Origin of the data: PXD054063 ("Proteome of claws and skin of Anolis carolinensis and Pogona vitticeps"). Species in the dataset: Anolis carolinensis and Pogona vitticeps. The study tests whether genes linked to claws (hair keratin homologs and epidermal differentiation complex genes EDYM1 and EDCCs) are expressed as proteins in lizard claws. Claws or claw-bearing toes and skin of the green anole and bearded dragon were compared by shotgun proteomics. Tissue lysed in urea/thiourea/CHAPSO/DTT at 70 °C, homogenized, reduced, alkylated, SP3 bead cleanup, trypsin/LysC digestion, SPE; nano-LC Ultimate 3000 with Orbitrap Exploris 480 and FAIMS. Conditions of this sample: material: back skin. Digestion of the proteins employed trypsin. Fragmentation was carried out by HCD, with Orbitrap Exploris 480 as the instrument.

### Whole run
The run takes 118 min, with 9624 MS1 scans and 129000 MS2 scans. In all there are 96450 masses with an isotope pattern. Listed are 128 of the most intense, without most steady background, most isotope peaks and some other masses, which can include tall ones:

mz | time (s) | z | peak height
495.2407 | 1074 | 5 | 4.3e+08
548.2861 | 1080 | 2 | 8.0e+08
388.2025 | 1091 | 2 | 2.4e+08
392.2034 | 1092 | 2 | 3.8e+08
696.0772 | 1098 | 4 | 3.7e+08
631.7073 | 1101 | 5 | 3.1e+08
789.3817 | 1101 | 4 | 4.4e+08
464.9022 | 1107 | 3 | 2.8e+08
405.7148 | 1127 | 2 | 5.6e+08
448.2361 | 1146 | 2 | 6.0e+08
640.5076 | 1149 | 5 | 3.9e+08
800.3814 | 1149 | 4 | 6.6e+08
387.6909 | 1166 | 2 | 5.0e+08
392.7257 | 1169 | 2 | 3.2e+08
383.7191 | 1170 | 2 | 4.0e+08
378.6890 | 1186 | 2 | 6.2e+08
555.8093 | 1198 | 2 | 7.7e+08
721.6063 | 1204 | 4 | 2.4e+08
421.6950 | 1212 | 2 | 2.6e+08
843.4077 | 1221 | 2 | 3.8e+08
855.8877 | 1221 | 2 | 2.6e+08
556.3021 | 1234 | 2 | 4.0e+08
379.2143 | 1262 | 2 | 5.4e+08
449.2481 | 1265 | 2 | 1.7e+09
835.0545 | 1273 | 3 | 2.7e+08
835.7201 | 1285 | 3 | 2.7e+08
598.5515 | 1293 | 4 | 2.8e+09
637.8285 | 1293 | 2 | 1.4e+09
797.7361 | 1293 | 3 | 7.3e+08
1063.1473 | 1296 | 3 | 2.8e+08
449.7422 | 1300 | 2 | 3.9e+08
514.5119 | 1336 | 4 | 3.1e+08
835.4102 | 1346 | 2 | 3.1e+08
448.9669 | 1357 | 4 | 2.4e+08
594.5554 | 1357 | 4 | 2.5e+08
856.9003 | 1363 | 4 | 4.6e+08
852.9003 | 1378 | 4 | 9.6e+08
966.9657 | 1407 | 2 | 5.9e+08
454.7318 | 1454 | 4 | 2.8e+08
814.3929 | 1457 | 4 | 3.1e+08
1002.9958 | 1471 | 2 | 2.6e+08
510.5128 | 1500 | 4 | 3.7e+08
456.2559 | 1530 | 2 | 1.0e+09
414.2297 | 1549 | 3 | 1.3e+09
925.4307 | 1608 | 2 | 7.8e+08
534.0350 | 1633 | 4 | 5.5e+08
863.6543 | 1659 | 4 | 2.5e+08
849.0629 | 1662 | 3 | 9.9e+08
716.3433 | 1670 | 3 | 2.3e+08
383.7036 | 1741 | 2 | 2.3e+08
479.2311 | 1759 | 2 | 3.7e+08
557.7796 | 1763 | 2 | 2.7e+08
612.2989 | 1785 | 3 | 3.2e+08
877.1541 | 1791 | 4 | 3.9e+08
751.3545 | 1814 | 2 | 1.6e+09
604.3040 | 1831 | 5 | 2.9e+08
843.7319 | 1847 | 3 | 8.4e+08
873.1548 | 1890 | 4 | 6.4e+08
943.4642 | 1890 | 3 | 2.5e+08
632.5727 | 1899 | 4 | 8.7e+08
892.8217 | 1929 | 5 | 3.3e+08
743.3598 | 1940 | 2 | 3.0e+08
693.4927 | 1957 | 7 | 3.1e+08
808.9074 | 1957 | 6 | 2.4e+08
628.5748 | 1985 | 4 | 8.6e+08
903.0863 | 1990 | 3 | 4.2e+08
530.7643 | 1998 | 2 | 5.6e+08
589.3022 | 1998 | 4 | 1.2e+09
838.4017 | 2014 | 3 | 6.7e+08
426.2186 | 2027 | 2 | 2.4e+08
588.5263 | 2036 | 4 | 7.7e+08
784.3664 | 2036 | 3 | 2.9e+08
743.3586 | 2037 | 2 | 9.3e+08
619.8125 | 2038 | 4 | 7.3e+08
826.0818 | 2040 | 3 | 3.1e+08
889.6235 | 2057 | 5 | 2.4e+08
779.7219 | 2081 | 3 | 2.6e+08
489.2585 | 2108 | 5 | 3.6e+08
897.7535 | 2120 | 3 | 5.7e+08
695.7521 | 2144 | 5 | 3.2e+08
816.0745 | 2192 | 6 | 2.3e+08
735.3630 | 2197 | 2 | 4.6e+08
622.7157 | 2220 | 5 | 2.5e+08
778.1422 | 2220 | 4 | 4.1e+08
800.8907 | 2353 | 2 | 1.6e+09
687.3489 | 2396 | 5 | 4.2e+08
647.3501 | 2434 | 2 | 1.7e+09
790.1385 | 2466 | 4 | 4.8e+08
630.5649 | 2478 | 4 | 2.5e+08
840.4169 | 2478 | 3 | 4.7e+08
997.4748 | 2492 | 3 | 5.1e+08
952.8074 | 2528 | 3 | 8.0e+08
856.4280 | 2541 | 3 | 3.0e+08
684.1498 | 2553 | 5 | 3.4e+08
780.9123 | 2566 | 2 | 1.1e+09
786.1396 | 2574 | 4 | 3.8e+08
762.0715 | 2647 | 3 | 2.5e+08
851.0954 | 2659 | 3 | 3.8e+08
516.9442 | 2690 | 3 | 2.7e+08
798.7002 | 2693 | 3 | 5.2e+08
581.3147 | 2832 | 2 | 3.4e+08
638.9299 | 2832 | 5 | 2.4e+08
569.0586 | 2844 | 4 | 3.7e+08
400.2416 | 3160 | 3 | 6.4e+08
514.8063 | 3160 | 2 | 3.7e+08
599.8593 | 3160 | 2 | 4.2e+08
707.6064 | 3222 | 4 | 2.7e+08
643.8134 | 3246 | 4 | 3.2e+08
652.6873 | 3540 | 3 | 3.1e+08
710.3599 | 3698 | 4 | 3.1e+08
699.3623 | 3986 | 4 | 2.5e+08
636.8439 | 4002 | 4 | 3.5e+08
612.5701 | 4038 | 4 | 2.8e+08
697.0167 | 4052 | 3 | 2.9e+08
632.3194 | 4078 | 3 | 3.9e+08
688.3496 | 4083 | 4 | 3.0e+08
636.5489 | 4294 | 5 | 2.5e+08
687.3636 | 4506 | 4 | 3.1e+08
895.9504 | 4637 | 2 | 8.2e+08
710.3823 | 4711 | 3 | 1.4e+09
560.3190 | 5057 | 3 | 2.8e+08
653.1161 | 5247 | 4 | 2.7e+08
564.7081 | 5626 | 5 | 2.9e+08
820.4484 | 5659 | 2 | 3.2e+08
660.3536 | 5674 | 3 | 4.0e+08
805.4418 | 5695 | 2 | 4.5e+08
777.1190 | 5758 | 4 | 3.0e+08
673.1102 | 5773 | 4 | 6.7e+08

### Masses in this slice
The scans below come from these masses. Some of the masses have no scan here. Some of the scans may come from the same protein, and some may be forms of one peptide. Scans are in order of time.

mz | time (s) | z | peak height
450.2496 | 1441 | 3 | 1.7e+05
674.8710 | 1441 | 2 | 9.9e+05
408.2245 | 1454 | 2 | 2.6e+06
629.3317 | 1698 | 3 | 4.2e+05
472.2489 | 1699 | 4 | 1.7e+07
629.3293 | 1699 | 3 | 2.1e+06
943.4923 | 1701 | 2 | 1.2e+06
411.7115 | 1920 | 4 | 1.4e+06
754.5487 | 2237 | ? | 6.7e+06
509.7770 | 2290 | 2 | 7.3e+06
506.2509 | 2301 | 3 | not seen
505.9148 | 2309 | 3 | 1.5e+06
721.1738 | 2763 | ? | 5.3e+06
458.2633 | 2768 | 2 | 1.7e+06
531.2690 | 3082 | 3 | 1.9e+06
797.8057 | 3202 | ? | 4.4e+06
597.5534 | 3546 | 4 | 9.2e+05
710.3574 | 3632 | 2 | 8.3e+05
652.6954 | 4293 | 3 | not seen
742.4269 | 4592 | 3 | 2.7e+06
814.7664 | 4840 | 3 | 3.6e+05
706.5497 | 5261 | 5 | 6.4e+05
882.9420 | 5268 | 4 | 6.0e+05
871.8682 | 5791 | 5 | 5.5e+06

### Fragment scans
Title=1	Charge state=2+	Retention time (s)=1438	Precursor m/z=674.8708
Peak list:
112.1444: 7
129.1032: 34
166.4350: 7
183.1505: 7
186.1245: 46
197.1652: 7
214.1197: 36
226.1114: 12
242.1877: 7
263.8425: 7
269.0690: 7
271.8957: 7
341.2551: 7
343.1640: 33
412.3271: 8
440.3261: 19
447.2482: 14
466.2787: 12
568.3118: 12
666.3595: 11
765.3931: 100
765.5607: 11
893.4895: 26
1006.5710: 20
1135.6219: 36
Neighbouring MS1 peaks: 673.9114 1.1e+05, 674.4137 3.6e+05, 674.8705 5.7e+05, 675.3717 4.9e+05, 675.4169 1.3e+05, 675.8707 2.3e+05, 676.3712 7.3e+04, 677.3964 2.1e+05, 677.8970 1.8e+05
First choice: NVELKPSDKYR (99%)
Assignments:
a2+: 186.1245
b2+: 214.1197
int(LK): 242.1877
b3+: 343.1640
y7++: 447.2482
y3+: 466.2787
y9++: 568.3118
precursor-NH3++: 666.3595
y6+: 765.3931
y7+: 893.4895
y8+: 1006.5710
y9+: 1135.6219

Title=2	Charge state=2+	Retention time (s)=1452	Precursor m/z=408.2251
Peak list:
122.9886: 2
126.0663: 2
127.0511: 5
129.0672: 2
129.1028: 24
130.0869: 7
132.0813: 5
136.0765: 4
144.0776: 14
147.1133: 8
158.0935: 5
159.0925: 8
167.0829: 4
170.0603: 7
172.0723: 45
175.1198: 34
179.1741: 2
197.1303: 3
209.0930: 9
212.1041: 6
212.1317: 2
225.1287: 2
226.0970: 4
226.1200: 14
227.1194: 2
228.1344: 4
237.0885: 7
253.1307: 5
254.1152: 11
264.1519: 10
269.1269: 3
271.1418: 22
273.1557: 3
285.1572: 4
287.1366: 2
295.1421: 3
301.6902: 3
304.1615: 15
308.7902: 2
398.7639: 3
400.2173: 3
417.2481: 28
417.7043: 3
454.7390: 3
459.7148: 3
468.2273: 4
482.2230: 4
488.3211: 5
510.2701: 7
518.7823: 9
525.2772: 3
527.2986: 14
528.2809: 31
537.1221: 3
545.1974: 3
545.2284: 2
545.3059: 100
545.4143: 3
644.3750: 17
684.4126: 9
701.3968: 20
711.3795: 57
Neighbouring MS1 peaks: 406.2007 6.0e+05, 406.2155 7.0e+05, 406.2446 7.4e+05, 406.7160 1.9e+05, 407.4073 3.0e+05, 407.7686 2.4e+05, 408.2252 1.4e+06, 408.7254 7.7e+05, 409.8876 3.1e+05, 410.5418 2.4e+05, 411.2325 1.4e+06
First choice: NGVQIER (99%)
Assignments:
a2+: 144.0776
y1-NH3+: 158.0935
b2+: 172.0723
y1+: 175.1198
int(VQ): 228.1344
b3-H2O+: 253.1307
b3-NH3+: 254.1152
y4-H2O++: 264.1519
b3+: 271.1418
y4++: 273.1557
int(GVQ): 285.1572
y2-NH3+: 287.1366
y2+: 304.1615
y3-NH3+: 400.2173
y3+: 417.2481
y4-H2O+: 527.2986
y4-NH3+: 528.2809
y4+: 545.3059
y5+: 644.3750
y6+: 701.3968

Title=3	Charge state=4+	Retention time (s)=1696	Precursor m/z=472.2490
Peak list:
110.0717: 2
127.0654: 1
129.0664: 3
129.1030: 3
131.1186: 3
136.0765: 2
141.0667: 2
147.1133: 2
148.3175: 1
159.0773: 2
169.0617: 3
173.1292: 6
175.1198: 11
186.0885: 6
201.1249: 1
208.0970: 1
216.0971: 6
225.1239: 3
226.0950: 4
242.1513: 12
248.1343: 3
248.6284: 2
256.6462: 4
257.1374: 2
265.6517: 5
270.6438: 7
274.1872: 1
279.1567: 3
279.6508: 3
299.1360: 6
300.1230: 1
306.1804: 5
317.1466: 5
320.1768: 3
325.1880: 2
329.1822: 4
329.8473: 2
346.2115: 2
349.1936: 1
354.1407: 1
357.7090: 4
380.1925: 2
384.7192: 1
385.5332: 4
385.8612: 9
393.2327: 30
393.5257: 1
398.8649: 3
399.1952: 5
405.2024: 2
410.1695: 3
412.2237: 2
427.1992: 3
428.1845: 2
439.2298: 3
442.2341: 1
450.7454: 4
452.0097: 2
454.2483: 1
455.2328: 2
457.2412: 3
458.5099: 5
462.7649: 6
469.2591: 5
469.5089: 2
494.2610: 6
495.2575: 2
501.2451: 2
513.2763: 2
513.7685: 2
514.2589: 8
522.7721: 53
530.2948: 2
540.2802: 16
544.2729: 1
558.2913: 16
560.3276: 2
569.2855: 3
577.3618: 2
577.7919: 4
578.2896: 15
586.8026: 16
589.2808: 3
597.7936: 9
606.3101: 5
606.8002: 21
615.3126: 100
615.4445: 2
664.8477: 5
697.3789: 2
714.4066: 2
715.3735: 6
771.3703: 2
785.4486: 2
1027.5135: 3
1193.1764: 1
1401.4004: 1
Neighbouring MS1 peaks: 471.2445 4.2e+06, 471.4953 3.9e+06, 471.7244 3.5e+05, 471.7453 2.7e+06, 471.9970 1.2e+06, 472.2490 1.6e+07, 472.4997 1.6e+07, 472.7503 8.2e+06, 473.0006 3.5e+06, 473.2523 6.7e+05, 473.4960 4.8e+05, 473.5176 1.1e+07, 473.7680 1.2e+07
First choice: IQSQTVGQGSDAHFRVR (99%)
Assignments:
Imm-H: 110.0717
int(TV-CO): 173.1292
y1+: 175.1198
int(GQ): 186.0885
int(TV): 201.1249
int(QS): 216.0971
b2-NH3+: 225.1239
b2+: 242.1513
y2+: 274.1872
int(SQT-H2O): 299.1360
int(SQT): 317.1466
b3+: 329.1822
y8+++: 329.8473
y5-NH3++: 349.1936
y5++: 357.7090
y6-NH3++: 384.7192
y6++: 393.2327
b4-H2O+: 439.2298
y7-NH3++: 442.2341
y7++: 450.7454
b4+: 457.2412
y8++: 494.2610
y9-H2O++: 513.7685
y9-NH3++: 514.2589
y9++: 522.7721
a5+: 530.2948
b5-H2O+: 540.2802
b5+: 558.2913
y4-NH3+: 560.3276
y4+: 577.3618
y10-H2O++: 577.7919
y10-NH3++: 578.2896
y10++: 586.8026
y11-H2O++: 606.3101
y11-NH3++: 606.8002
y11++: 615.3126
y12++: 664.8477
y13++: 715.3735
y6+: 785.4486
y9-NH3+: 1027.5135

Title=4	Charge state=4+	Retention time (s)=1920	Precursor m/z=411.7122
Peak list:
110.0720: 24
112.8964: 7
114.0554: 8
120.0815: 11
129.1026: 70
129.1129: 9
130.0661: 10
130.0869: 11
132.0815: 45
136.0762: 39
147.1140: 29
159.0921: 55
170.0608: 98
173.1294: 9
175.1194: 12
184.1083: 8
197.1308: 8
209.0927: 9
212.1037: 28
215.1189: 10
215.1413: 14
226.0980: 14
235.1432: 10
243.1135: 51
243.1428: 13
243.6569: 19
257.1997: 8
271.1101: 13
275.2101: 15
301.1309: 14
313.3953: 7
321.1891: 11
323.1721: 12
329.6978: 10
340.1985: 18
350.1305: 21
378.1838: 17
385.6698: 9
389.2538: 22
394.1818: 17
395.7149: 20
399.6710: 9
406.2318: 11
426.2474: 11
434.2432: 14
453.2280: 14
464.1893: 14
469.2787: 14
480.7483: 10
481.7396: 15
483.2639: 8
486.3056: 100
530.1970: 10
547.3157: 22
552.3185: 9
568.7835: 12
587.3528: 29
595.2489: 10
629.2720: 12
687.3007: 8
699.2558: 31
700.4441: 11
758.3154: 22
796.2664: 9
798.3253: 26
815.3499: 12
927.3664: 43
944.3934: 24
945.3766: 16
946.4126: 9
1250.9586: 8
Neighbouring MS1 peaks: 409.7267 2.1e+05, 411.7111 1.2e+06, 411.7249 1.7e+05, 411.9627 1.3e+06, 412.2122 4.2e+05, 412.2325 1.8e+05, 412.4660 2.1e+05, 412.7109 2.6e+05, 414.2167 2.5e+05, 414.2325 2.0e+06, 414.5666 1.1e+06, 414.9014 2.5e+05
First choice: WYHNDVEITPNKK (99%)
Assignments:
Imm-H: 110.0720
y1-H2O+: 129.1026
y1-NH3+: 130.0869
Imm-Y: 136.0762
y1+: 147.1140
Imm-W: 159.0921
int(PN-CO): 184.1083
int(IT-H2O): 197.1308
int(PN): 212.1037
int(IT): 215.1413
y4-NH3++: 235.1432
y4++: 243.6569
y2-H2O+: 257.1997
y2+: 275.2101
b4++: 301.1309
int(PNK): 340.1985
b5-NH3++: 350.1305
y3+: 389.2538
b6-NH3++: 399.6710
b7-NH3++: 464.1893
y4-NH3+: 469.2787
y4+: 486.3056
y5+: 587.3528
b5-NH3+: 699.2558
y6+: 700.4441
b6-NH3+: 798.3253
b6+: 815.3499
b7-NH3+: 927.3664
b7+: 944.3934

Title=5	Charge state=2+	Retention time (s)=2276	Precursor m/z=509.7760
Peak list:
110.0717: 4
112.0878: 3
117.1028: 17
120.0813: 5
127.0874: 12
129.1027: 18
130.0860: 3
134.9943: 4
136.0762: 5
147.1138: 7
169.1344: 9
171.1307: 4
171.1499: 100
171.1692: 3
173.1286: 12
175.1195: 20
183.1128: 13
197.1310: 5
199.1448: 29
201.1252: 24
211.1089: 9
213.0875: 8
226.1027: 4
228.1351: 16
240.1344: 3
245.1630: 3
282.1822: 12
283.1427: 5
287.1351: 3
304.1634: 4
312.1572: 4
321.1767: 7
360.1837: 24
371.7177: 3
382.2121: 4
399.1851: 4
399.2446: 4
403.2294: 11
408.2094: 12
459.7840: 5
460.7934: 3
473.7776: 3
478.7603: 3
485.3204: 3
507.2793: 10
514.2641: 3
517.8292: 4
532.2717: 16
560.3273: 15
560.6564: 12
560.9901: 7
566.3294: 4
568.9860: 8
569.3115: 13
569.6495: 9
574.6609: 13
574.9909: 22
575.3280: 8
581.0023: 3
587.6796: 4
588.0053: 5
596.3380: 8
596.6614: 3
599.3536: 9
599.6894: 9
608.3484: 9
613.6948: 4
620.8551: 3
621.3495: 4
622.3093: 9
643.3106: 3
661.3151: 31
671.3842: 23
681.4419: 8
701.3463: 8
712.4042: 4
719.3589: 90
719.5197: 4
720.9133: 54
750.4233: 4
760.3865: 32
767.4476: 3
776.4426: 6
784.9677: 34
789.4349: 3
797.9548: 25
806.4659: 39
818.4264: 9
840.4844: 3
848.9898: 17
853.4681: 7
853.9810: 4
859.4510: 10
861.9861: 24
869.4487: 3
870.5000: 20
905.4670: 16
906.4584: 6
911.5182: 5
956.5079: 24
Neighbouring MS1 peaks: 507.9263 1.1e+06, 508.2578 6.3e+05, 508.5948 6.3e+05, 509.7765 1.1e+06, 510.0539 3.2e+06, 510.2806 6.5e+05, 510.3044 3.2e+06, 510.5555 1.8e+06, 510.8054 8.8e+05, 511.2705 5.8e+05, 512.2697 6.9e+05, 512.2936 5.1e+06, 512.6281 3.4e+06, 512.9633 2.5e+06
First choice: ISVPDVSSSK (99%)
Assignments:
y1-H2O+: 129.1027
y1-NH3+: 130.0860
y1+: 147.1138
a2+: 173.1286
b2-H2O+: 183.1128
b2+: 201.1252
b3-H2O+: 282.1822
int(VPD): 312.1572
y3+: 321.1767
y7++: 360.1837
y4+: 408.2094
y5+: 507.2793
y6+: 622.3093
y7-H2O+: 701.3463
y7+: 719.3589
y8+: 818.4264
y9+: 905.4670

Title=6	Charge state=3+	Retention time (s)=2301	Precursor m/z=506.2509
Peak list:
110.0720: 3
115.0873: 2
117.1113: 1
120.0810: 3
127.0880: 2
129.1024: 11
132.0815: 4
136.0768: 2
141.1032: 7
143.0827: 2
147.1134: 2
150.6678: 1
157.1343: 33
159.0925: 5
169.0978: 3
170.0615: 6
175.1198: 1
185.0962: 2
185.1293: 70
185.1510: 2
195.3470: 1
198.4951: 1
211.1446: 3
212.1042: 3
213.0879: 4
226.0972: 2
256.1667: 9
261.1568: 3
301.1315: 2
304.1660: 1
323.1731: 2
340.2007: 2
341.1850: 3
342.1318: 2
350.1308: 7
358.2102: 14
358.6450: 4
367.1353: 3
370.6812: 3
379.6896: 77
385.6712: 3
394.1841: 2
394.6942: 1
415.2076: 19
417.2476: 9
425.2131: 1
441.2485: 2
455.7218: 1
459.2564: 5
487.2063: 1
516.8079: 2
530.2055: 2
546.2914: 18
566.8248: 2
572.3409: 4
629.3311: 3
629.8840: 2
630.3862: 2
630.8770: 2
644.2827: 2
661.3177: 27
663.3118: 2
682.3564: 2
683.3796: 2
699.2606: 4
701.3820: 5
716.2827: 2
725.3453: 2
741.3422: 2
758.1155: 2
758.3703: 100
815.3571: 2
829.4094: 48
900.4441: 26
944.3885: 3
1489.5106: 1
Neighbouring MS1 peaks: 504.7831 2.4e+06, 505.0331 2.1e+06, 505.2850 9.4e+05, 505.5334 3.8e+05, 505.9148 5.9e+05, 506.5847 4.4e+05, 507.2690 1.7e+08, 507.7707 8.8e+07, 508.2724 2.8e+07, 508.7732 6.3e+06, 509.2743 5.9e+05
First choice: WYHNDVEITPNK as its M+1 isotope (90%)
Assignments:
Imm-H: 110.0720
y1-H2O+: 129.1024
Imm-Y: 136.0768
y1+: 147.1134
Imm-W: 159.0925
y2+: 261.1568
b4++: 301.1315
y3-H2O+: 340.2007
y3-NH3+: 341.1850
b5-NH3++: 350.1308
y3+: 358.2102
b5++: 358.6450
y4-H2O+: 441.2485
y4+: 459.2564
b3+: 487.2063
y5+: 572.3409
y6-H2O+: 683.3796
b5-NH3+: 699.2606
y6+: 701.3820
b5+: 716.2827
precursor++: 758.3703
b6+: 815.3571
b7+: 944.3885

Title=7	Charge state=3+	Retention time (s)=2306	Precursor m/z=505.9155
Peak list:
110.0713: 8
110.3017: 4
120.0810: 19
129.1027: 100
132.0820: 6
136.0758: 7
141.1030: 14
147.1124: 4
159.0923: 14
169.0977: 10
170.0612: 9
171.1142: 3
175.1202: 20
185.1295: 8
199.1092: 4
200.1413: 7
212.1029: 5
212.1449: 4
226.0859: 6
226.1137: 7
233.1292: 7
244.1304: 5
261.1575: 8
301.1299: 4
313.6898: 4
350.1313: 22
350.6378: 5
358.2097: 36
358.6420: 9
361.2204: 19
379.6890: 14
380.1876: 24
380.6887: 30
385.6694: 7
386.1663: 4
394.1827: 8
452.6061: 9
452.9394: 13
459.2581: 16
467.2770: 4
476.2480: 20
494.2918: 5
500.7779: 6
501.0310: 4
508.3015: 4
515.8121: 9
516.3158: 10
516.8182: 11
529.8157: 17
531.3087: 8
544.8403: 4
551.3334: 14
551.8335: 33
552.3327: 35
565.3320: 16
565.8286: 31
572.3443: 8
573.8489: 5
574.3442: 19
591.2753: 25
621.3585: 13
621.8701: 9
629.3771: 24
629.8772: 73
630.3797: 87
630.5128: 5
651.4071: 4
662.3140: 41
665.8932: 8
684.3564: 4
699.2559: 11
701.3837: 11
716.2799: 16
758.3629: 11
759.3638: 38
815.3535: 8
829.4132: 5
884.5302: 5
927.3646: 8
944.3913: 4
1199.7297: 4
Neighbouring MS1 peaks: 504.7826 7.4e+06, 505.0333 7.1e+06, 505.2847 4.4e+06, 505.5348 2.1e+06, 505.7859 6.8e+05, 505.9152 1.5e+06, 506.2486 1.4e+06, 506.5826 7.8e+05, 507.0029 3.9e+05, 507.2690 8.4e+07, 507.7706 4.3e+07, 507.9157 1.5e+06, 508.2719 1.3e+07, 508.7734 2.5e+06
Compared with scan 4, the neutral mass is about 128.10 Da lighter. Shared peaks include scan 4's b4++, b6+, b7+ and y1+. Shifted by that mass: scan 4's y3+ to 261.1575 (y2+ here), y4+ to 358.2097 (y3+ here), y5+ to 459.2581 (y4+ here), y6+ to 572.3443 (y5+ here).
First choice: WYHNDVEITPNK (99%)
Assignments:
Imm-H: 110.0713
y1-H2O+: 129.1027
Imm-Y: 136.0758
y1+: 147.1124
Imm-W: 159.0923
y2-NH3+: 244.1304
y2+: 261.1575
b4++: 301.1299
b5-NH3++: 350.1313
y3+: 358.2097
b5++: 358.6420
y4+: 459.2581
y5+: 572.3443
y6-NH3+: 684.3564
b5-NH3+: 699.2559
y6+: 701.3837
b5+: 716.2799
precursor++: 758.3629
b6+: 815.3535
b7-NH3+: 927.3646
b7+: 944.3913
Probably co-isolated: RLAERFLTAAKPADDSVR, 4+, precursor 504.78. Ions: y1+ 175.1202, y3+ 361.2204, y4+ 476.2480, y5+ 591.2753, y6+ 662.3140, y7+ 759.3638

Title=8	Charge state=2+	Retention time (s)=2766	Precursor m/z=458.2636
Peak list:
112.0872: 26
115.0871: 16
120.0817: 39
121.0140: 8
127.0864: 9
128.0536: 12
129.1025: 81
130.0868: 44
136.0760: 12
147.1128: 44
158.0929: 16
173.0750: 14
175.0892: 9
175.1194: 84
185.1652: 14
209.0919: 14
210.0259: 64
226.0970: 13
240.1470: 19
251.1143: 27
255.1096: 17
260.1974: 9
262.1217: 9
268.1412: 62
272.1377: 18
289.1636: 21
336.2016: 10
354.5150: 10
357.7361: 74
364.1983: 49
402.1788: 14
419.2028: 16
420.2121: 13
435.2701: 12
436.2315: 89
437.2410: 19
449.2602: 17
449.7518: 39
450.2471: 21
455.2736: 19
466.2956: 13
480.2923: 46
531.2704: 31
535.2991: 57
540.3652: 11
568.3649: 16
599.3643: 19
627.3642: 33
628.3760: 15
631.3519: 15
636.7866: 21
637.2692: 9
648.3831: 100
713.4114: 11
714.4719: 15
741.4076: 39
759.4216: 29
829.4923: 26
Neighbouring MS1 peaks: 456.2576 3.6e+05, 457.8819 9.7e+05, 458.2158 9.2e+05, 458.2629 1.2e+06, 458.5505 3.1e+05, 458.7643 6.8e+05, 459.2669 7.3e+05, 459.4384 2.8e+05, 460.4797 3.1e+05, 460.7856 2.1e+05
First choice: [Gln->pyro-Glu]-QRLVFNR (99%)
Assignments:
Imm-R-NH3: 112.0872
Imm-F: 120.0817
y1-NH3+: 158.0929
y1+: 175.1194
a2+: 240.1470
b2-NH3+: 251.1143
int(FN): 262.1217
b2+: 268.1412
y2-NH3+: 272.1377
y2+: 289.1636
b3-NH3+: 364.1983
y3-NH3+: 419.2028
y3+: 436.2315
precursor-H2O++: 449.2602
precursor-NH3++: 449.7518
b4+: 480.2923
y4+: 535.2991
a5+: 599.3643
b5+: 627.3642
y5-NH3+: 631.3519
y5+: 648.3831
a6+: 713.4114
b6+: 741.4076

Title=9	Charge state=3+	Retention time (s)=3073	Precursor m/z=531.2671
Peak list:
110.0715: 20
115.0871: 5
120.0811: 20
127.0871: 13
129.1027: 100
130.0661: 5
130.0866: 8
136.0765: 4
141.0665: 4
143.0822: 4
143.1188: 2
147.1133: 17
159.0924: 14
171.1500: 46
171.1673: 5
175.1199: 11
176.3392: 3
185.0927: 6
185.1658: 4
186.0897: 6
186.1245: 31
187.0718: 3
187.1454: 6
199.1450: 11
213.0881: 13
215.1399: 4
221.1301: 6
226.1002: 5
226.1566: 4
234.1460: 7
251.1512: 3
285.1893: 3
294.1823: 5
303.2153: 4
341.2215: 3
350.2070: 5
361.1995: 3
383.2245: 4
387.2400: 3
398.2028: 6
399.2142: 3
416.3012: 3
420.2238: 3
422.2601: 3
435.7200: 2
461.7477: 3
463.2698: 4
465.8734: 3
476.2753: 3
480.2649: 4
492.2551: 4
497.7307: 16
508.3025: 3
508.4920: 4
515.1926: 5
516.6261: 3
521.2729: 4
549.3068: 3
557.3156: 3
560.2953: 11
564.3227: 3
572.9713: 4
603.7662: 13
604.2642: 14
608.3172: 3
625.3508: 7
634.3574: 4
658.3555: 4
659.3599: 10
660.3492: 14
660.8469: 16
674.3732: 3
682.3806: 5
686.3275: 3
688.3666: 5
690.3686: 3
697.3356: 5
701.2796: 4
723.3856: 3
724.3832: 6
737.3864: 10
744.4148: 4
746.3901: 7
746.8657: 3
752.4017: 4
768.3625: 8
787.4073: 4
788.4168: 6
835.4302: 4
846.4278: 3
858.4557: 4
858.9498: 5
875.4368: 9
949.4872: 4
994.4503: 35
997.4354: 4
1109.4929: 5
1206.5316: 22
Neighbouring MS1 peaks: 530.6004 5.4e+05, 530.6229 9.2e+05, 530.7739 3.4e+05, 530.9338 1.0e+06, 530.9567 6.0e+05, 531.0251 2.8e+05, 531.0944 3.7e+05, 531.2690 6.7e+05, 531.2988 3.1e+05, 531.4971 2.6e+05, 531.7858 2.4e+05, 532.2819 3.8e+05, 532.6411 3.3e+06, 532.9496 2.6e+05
First choice: VVGKPDPEC[Carbamidomethyl]QWFK as its M+2 isotope (99%)
Assignments:
Imm-F: 120.0811
y1-H2O+: 129.1027
y1-NH3+: 130.0866
y1+: 147.1133
Imm-W: 159.0924
a2+: 171.1500
b2+: 199.1450
y2+: 294.1823
int(GKPD): 398.2028
y3+: 480.2649
y7++: 497.7307
int(PEC[Carbamidomethyl]Q): 515.1926
y9++: 603.7662
y9++ M+1: 604.2642
y4+: 608.3172
int(PEC[Carbamidomethyl]QW): 701.2796
y5+: 768.3625
y7+: 994.4503
y8+: 1109.4929
y9+: 1206.5316

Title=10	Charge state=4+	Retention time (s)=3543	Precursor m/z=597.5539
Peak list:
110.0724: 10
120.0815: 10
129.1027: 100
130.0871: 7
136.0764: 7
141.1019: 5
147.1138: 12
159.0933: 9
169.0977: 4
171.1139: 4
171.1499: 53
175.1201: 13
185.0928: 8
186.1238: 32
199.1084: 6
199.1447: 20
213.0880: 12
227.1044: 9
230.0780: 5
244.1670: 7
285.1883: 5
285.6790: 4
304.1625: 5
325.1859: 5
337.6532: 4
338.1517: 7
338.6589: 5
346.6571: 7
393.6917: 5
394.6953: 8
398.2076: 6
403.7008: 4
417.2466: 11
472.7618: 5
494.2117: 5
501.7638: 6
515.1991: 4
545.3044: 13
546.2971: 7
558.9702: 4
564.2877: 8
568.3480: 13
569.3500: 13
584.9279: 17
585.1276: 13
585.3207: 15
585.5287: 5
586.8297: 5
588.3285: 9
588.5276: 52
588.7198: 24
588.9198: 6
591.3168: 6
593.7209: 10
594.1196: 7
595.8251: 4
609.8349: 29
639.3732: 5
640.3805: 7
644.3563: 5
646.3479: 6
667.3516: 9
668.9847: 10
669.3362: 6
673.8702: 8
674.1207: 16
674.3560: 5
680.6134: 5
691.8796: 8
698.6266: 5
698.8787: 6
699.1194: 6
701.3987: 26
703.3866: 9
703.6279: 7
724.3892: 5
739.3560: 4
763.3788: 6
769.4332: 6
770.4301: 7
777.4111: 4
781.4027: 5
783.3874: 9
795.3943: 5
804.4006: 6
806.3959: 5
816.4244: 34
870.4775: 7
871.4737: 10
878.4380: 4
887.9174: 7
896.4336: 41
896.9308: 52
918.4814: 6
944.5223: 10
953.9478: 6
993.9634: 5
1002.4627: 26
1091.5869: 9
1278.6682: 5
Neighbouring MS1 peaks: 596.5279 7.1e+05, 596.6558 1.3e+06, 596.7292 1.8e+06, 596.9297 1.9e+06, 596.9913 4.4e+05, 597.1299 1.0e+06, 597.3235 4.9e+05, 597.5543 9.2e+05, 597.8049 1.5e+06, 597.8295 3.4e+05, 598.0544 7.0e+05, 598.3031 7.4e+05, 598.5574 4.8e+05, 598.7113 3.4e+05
Relative to scan 2, the neutral mass is about 1571.75 Da heavier. Shared peaks include that scan's y1+, y2+, y3+, y4+ and y6+.
First choice: VVGKPDPEC[Carbamidomethyl]QWFKN[Deamidated]GVQIER (99%)
Assignments:
Imm-F: 120.0815
Imm-W: 159.0933
a2+: 171.1499
y1+: 175.1201
b2+: 199.1447
y2+: 304.1625
int(GKPD): 398.2076
y3+: 417.2466
y8++: 472.7618
y4+: 545.3044
y9++: 546.2971
y6+: 701.3987
y19+++: 763.3788
y12++: 783.3874
y7+: 816.4244
y14-NH3++: 887.9174
y14++: 896.4336
y14++ M+1: 896.9308
y8+: 944.5223
y15++: 953.9478
y16-NH3++: 993.9634
y16++: 1002.4627
y9+: 1091.5869

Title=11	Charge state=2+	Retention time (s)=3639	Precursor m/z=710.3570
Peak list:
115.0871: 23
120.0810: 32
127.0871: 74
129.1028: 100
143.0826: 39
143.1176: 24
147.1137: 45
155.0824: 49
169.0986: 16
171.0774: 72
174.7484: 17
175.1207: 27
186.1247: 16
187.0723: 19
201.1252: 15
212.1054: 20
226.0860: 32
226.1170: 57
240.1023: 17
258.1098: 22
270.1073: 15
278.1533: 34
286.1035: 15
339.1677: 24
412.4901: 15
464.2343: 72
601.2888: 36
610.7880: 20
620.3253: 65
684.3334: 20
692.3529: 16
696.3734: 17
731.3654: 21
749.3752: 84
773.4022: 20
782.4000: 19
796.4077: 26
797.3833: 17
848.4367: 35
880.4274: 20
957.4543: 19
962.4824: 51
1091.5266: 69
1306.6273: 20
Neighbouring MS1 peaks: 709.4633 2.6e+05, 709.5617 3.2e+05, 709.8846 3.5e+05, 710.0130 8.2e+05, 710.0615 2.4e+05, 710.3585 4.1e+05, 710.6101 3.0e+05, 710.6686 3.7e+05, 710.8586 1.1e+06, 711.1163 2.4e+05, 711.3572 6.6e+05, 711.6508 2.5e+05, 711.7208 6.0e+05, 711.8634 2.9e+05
First choice: LSQENVEGVWMK (99%)
Assignments:
y1-H2O+: 129.1028
y1+: 147.1137
b2+: 201.1252
y2+: 278.1533
y3+: 464.2343
y10-H2O++: 601.2888
y5+: 620.3253
y6-H2O+: 731.3654
y6+: 749.3752
y7+: 848.4367
y8+: 962.4824
y9+: 1091.5266
y11+: 1306.6273

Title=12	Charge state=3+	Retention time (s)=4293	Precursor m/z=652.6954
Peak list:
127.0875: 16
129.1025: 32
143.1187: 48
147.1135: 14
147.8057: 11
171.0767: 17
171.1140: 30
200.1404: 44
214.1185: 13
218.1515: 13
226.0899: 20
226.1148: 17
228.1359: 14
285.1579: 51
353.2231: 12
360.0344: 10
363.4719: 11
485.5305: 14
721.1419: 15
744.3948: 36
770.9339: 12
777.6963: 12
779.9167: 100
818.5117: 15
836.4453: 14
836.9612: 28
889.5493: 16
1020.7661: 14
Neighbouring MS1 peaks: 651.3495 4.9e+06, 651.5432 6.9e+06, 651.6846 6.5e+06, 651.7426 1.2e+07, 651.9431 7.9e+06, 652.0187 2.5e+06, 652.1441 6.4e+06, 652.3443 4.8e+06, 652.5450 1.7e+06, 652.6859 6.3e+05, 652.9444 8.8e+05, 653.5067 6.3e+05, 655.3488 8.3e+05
First choice: AVNIAGETSSHAFLLVQAK (90%)
Assignments:
y1-H2O+: 129.1025
a2+: 143.1187
y1+: 147.1135
b2+: 171.1140
y2-H2O+: 200.1404
int(VN): 214.1185
y2+: 218.1515
int(NI): 228.1359
b3+: 285.1579
y14++: 744.3948
y15++: 779.9167
y7+: 818.5117
y16++: 836.4453
y8+: 889.5493

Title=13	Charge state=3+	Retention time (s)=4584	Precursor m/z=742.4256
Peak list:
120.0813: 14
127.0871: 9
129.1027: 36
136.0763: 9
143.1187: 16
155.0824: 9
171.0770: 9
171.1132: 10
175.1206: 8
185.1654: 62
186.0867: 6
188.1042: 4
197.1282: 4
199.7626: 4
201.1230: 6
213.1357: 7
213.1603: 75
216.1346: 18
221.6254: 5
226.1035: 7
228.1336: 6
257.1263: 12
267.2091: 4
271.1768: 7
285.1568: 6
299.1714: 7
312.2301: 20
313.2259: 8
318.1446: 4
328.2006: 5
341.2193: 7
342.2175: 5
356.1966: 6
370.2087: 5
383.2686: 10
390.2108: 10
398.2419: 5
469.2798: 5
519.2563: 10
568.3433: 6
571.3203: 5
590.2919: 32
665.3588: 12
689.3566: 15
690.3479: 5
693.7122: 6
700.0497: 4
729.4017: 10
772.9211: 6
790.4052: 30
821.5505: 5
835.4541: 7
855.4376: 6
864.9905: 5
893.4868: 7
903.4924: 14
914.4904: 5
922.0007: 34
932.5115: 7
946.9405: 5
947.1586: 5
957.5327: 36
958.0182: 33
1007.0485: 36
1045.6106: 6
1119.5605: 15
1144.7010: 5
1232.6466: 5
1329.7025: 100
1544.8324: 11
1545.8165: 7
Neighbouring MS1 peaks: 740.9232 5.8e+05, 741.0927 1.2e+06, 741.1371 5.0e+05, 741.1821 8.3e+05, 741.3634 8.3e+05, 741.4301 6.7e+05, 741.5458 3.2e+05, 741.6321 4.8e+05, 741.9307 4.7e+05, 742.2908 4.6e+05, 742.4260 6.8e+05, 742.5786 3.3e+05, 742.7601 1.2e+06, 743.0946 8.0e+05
First choice: LVVAGGAISKPLTDLTVAESQR (99%)
Assignments:
int(VA-CO): 143.1187
int(VA): 171.1132
y1+: 175.1206
a2+: 185.1654
int(AGG): 186.0867
int(IS): 201.1230
b2+: 213.1603
int(SK): 216.1346
int(VAG): 228.1336
int(AGGA): 257.1263
int(VAGG): 285.1568
int(GGAI): 299.1714
b3+: 312.2301
b4+: 383.2686
y3+: 390.2108
y4+: 519.2563
b7+: 568.3433
y5+: 590.2919
y12++: 665.3588
y6+: 689.3566
y13++: 729.4017
y14++: 772.9211
y7+: 790.4052
y16++: 864.9905
y17++: 893.4868
y8+: 903.4924
y18++: 922.0007
y19++: 957.5327
y20++: 1007.0485
y10+: 1119.5605
y11+: 1232.6466
y12+: 1329.7025
y14+: 1544.8324

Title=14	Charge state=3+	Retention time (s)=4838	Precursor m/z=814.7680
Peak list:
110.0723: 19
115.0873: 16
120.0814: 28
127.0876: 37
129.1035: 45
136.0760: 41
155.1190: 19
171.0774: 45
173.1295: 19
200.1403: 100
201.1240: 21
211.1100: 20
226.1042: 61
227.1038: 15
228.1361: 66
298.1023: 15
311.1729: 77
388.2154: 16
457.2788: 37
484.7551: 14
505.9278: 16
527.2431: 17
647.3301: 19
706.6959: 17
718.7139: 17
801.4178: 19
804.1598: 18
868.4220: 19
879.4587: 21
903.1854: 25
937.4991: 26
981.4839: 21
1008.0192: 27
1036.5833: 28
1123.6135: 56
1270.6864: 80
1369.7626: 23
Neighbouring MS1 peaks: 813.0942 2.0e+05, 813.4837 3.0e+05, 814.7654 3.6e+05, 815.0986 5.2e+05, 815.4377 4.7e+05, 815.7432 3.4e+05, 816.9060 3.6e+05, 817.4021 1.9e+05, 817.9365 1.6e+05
First choice: NLTVTETQDAVFSVELTHPNVK (90%)
Assignments:
Imm-H: 110.0723
Imm-F: 120.0814
y1-H2O+: 129.1035
int(TV-CO): 173.1295
a2+: 200.1403
int(TV): 201.1240
b2-NH3+: 211.1100
b2+: 228.1361
b3-H2O+: 311.1729
y4+: 457.2788
y8+: 937.4991
y18++: 1008.0192
y9+: 1036.5833
y10+: 1123.6135
y11+: 1270.6864
y12+: 1369.7626

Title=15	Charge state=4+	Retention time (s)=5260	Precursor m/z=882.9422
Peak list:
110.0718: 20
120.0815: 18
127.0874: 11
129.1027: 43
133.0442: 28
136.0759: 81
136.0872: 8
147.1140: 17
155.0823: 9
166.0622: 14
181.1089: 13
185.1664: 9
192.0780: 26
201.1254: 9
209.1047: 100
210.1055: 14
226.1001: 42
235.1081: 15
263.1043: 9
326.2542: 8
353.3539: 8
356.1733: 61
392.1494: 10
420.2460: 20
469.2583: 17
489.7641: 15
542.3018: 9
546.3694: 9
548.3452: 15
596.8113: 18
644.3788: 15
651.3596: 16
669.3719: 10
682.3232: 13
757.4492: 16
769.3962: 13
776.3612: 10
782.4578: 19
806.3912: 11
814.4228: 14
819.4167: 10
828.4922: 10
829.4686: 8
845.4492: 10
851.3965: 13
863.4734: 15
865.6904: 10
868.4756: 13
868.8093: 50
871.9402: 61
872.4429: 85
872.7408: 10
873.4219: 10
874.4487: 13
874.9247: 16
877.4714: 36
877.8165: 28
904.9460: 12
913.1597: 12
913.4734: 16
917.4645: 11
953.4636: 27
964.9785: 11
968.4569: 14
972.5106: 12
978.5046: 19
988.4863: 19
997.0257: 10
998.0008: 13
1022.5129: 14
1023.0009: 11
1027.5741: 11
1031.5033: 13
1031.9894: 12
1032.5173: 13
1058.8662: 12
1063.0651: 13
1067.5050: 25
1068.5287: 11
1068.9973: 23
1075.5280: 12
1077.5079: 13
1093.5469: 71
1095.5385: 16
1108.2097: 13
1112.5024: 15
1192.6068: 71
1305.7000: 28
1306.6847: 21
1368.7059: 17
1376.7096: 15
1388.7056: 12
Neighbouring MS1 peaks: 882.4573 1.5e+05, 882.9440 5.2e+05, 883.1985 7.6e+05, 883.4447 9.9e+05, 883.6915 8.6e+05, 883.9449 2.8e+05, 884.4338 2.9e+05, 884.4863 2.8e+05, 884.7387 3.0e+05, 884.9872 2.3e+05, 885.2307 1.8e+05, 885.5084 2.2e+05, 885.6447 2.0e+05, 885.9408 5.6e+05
First choice: AHFLSILMIGRSDADDYSC[Carbamidomethyl]ALVDDESVKTTAK (90%)
Assignments:
Imm-H: 110.0718
Imm-F: 120.0815
y1-H2O+: 129.1027
Imm-C(cam): 133.0442
Imm-Y: 136.0759
y1+: 147.1140
a2+: 181.1089
y2-NH3+: 201.1254
b2+: 209.1047
b2+ M+1: 210.1055
b3+: 356.1733
y4+: 420.2460
b4+: 469.2583
y9++: 489.7641
b10++: 542.3018
y5+: 548.3452
y11++: 596.8113
b6-H2O+: 651.3596
b6+: 669.3719
b7+: 782.4578
b15++: 814.4228
y8+: 863.4734
b16++: 871.9402
b16++ M+1: 872.4429
y24+++: 872.7408
b17++: 953.4636
y9+: 978.5046
y10-H2O+: 1075.5280
y10+: 1093.5469
b20++: 1112.5024
y11+: 1192.6068
y12+: 1305.7000
y13+: 1376.7096

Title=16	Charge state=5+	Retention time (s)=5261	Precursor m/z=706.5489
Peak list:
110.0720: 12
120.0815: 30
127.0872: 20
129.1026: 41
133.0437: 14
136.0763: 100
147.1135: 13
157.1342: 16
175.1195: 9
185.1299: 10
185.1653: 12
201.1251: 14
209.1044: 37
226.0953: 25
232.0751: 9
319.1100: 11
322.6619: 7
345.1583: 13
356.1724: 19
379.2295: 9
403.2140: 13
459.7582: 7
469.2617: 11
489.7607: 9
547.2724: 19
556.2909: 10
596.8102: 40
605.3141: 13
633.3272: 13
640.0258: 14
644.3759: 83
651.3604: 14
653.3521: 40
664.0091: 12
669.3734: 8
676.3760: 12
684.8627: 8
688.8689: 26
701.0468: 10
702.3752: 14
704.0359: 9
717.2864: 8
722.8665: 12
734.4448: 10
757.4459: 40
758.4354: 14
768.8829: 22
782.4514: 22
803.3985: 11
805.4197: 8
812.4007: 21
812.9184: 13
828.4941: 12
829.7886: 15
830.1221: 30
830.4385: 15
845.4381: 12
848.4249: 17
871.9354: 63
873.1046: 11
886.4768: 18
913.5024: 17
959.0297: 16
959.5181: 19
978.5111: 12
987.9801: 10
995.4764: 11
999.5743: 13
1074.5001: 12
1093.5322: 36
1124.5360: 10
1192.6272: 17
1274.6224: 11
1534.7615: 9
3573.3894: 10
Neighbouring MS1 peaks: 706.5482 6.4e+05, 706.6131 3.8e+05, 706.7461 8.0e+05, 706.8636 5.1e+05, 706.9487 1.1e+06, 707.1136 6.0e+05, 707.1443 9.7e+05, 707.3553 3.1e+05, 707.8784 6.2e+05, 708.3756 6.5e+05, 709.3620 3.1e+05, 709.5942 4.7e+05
Same neutral mass as scan 15, in a different charge state and at about the same time. The peaks in common include scan 15's b6+, b7+, b16++, y1+, y9+, y9++, y10+ and y11++.
First choice: AHFLSILMIGRSDADDYSC[Carbamidomethyl]ALVDDESVKTTAK (99%)
Assignments:
Imm-H: 110.0720
Imm-F: 120.0815
y1-H2O+: 129.1026
Imm-C(cam): 133.0437
Imm-Y: 136.0763
y1+: 147.1135
int(AL-CO): 157.1342
int(AL): 185.1299
y2-NH3+: 201.1251
b2+: 209.1044
int(C[Carbamidomethyl]A): 232.0751
int(SC[Carbamidomethyl]A): 319.1100
int(C[Carbamidomethyl]AL): 345.1583
b3+: 356.1724
b4+: 469.2617
y9++: 489.7607
y10++: 547.2724
b5+: 556.2909
y11++: 596.8102
b6-H2O+: 651.3604
y12++: 653.3521
b6+: 669.3734
y13++: 688.8689
y7+: 734.4448
y14++: 768.8829
b7+: 782.4514
y15-H2O++: 803.3985
b15-H2O++: 805.4197
y15++: 812.4007
b16++: 871.9354
b8+: 913.5024
y9+: 978.5111
b18-H2O++: 987.9801
y10+: 1093.5322

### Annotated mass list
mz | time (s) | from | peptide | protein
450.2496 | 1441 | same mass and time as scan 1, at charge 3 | NVELKPSDKYR | TTN
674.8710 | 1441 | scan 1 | NVELKPSDKYR | TTN
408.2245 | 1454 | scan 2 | NGVQIER | TTN
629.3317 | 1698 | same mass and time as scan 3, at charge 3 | IQSQTVGQGSDAHFRVR | TTN
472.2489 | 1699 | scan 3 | IQSQTVGQGSDAHFRVR | TTN
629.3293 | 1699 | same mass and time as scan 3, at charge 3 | IQSQTVGQGSDAHFRVR | TTN
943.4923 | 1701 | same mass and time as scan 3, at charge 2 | IQSQTVGQGSDAHFRVR | TTN
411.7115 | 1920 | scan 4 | WYHNDVEITPNKK | TTN
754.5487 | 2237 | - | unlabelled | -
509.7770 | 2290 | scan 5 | ISVPDVSSSK | TTN
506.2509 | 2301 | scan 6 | WYHNDVEITPNK as its M+1 isotope | TTN
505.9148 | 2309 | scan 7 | WYHNDVEITPNK | TTN
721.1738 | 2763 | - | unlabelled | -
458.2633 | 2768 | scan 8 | [Gln->pyro-Glu]-QRLVFNR | TTN
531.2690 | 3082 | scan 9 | VVGKPDPEC[Carbamidomethyl]QWFK as its M+2 isotope | TTN
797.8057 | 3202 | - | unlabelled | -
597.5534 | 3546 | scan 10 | VVGKPDPEC[Carbamidomethyl]QWFKN[Deamidated]GVQIER | TTN
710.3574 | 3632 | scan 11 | LSQENVEGVWMK | TTN
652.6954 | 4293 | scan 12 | AVNIAGETSSHAFLLVQAK | TTN
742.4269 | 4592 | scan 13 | LVVAGGAISKPLTDLTVAESQR | TTN
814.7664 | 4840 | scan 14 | NLTVTETQDAVFSVELTHPNVK | TTN
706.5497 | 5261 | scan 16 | AHFLSILMIGRSDADDYSC[Carbamidomethyl]ALVDDESVKTTAK | TTN
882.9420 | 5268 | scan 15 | AHFLSILMIGRSDADDYSC[Carbamidomethyl]ALVDDESVKTTAK | TTN
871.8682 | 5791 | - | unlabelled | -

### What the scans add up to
- Scans 1, 2, 3, 4, 5, 6, 7, 8, 9, 10, 11, 12, 13, 14, 15 and 16: 14 peptides of Titin (TTN, A0ABM5EUM0). These scans cover residues 2030-2066, 2099-2117, 2174-2205, 2245-2257, 2325-2336, 2414-2423, 2446-2452, 2561-2582, 2661-2682 and 2777-2787 of its 35318 residues.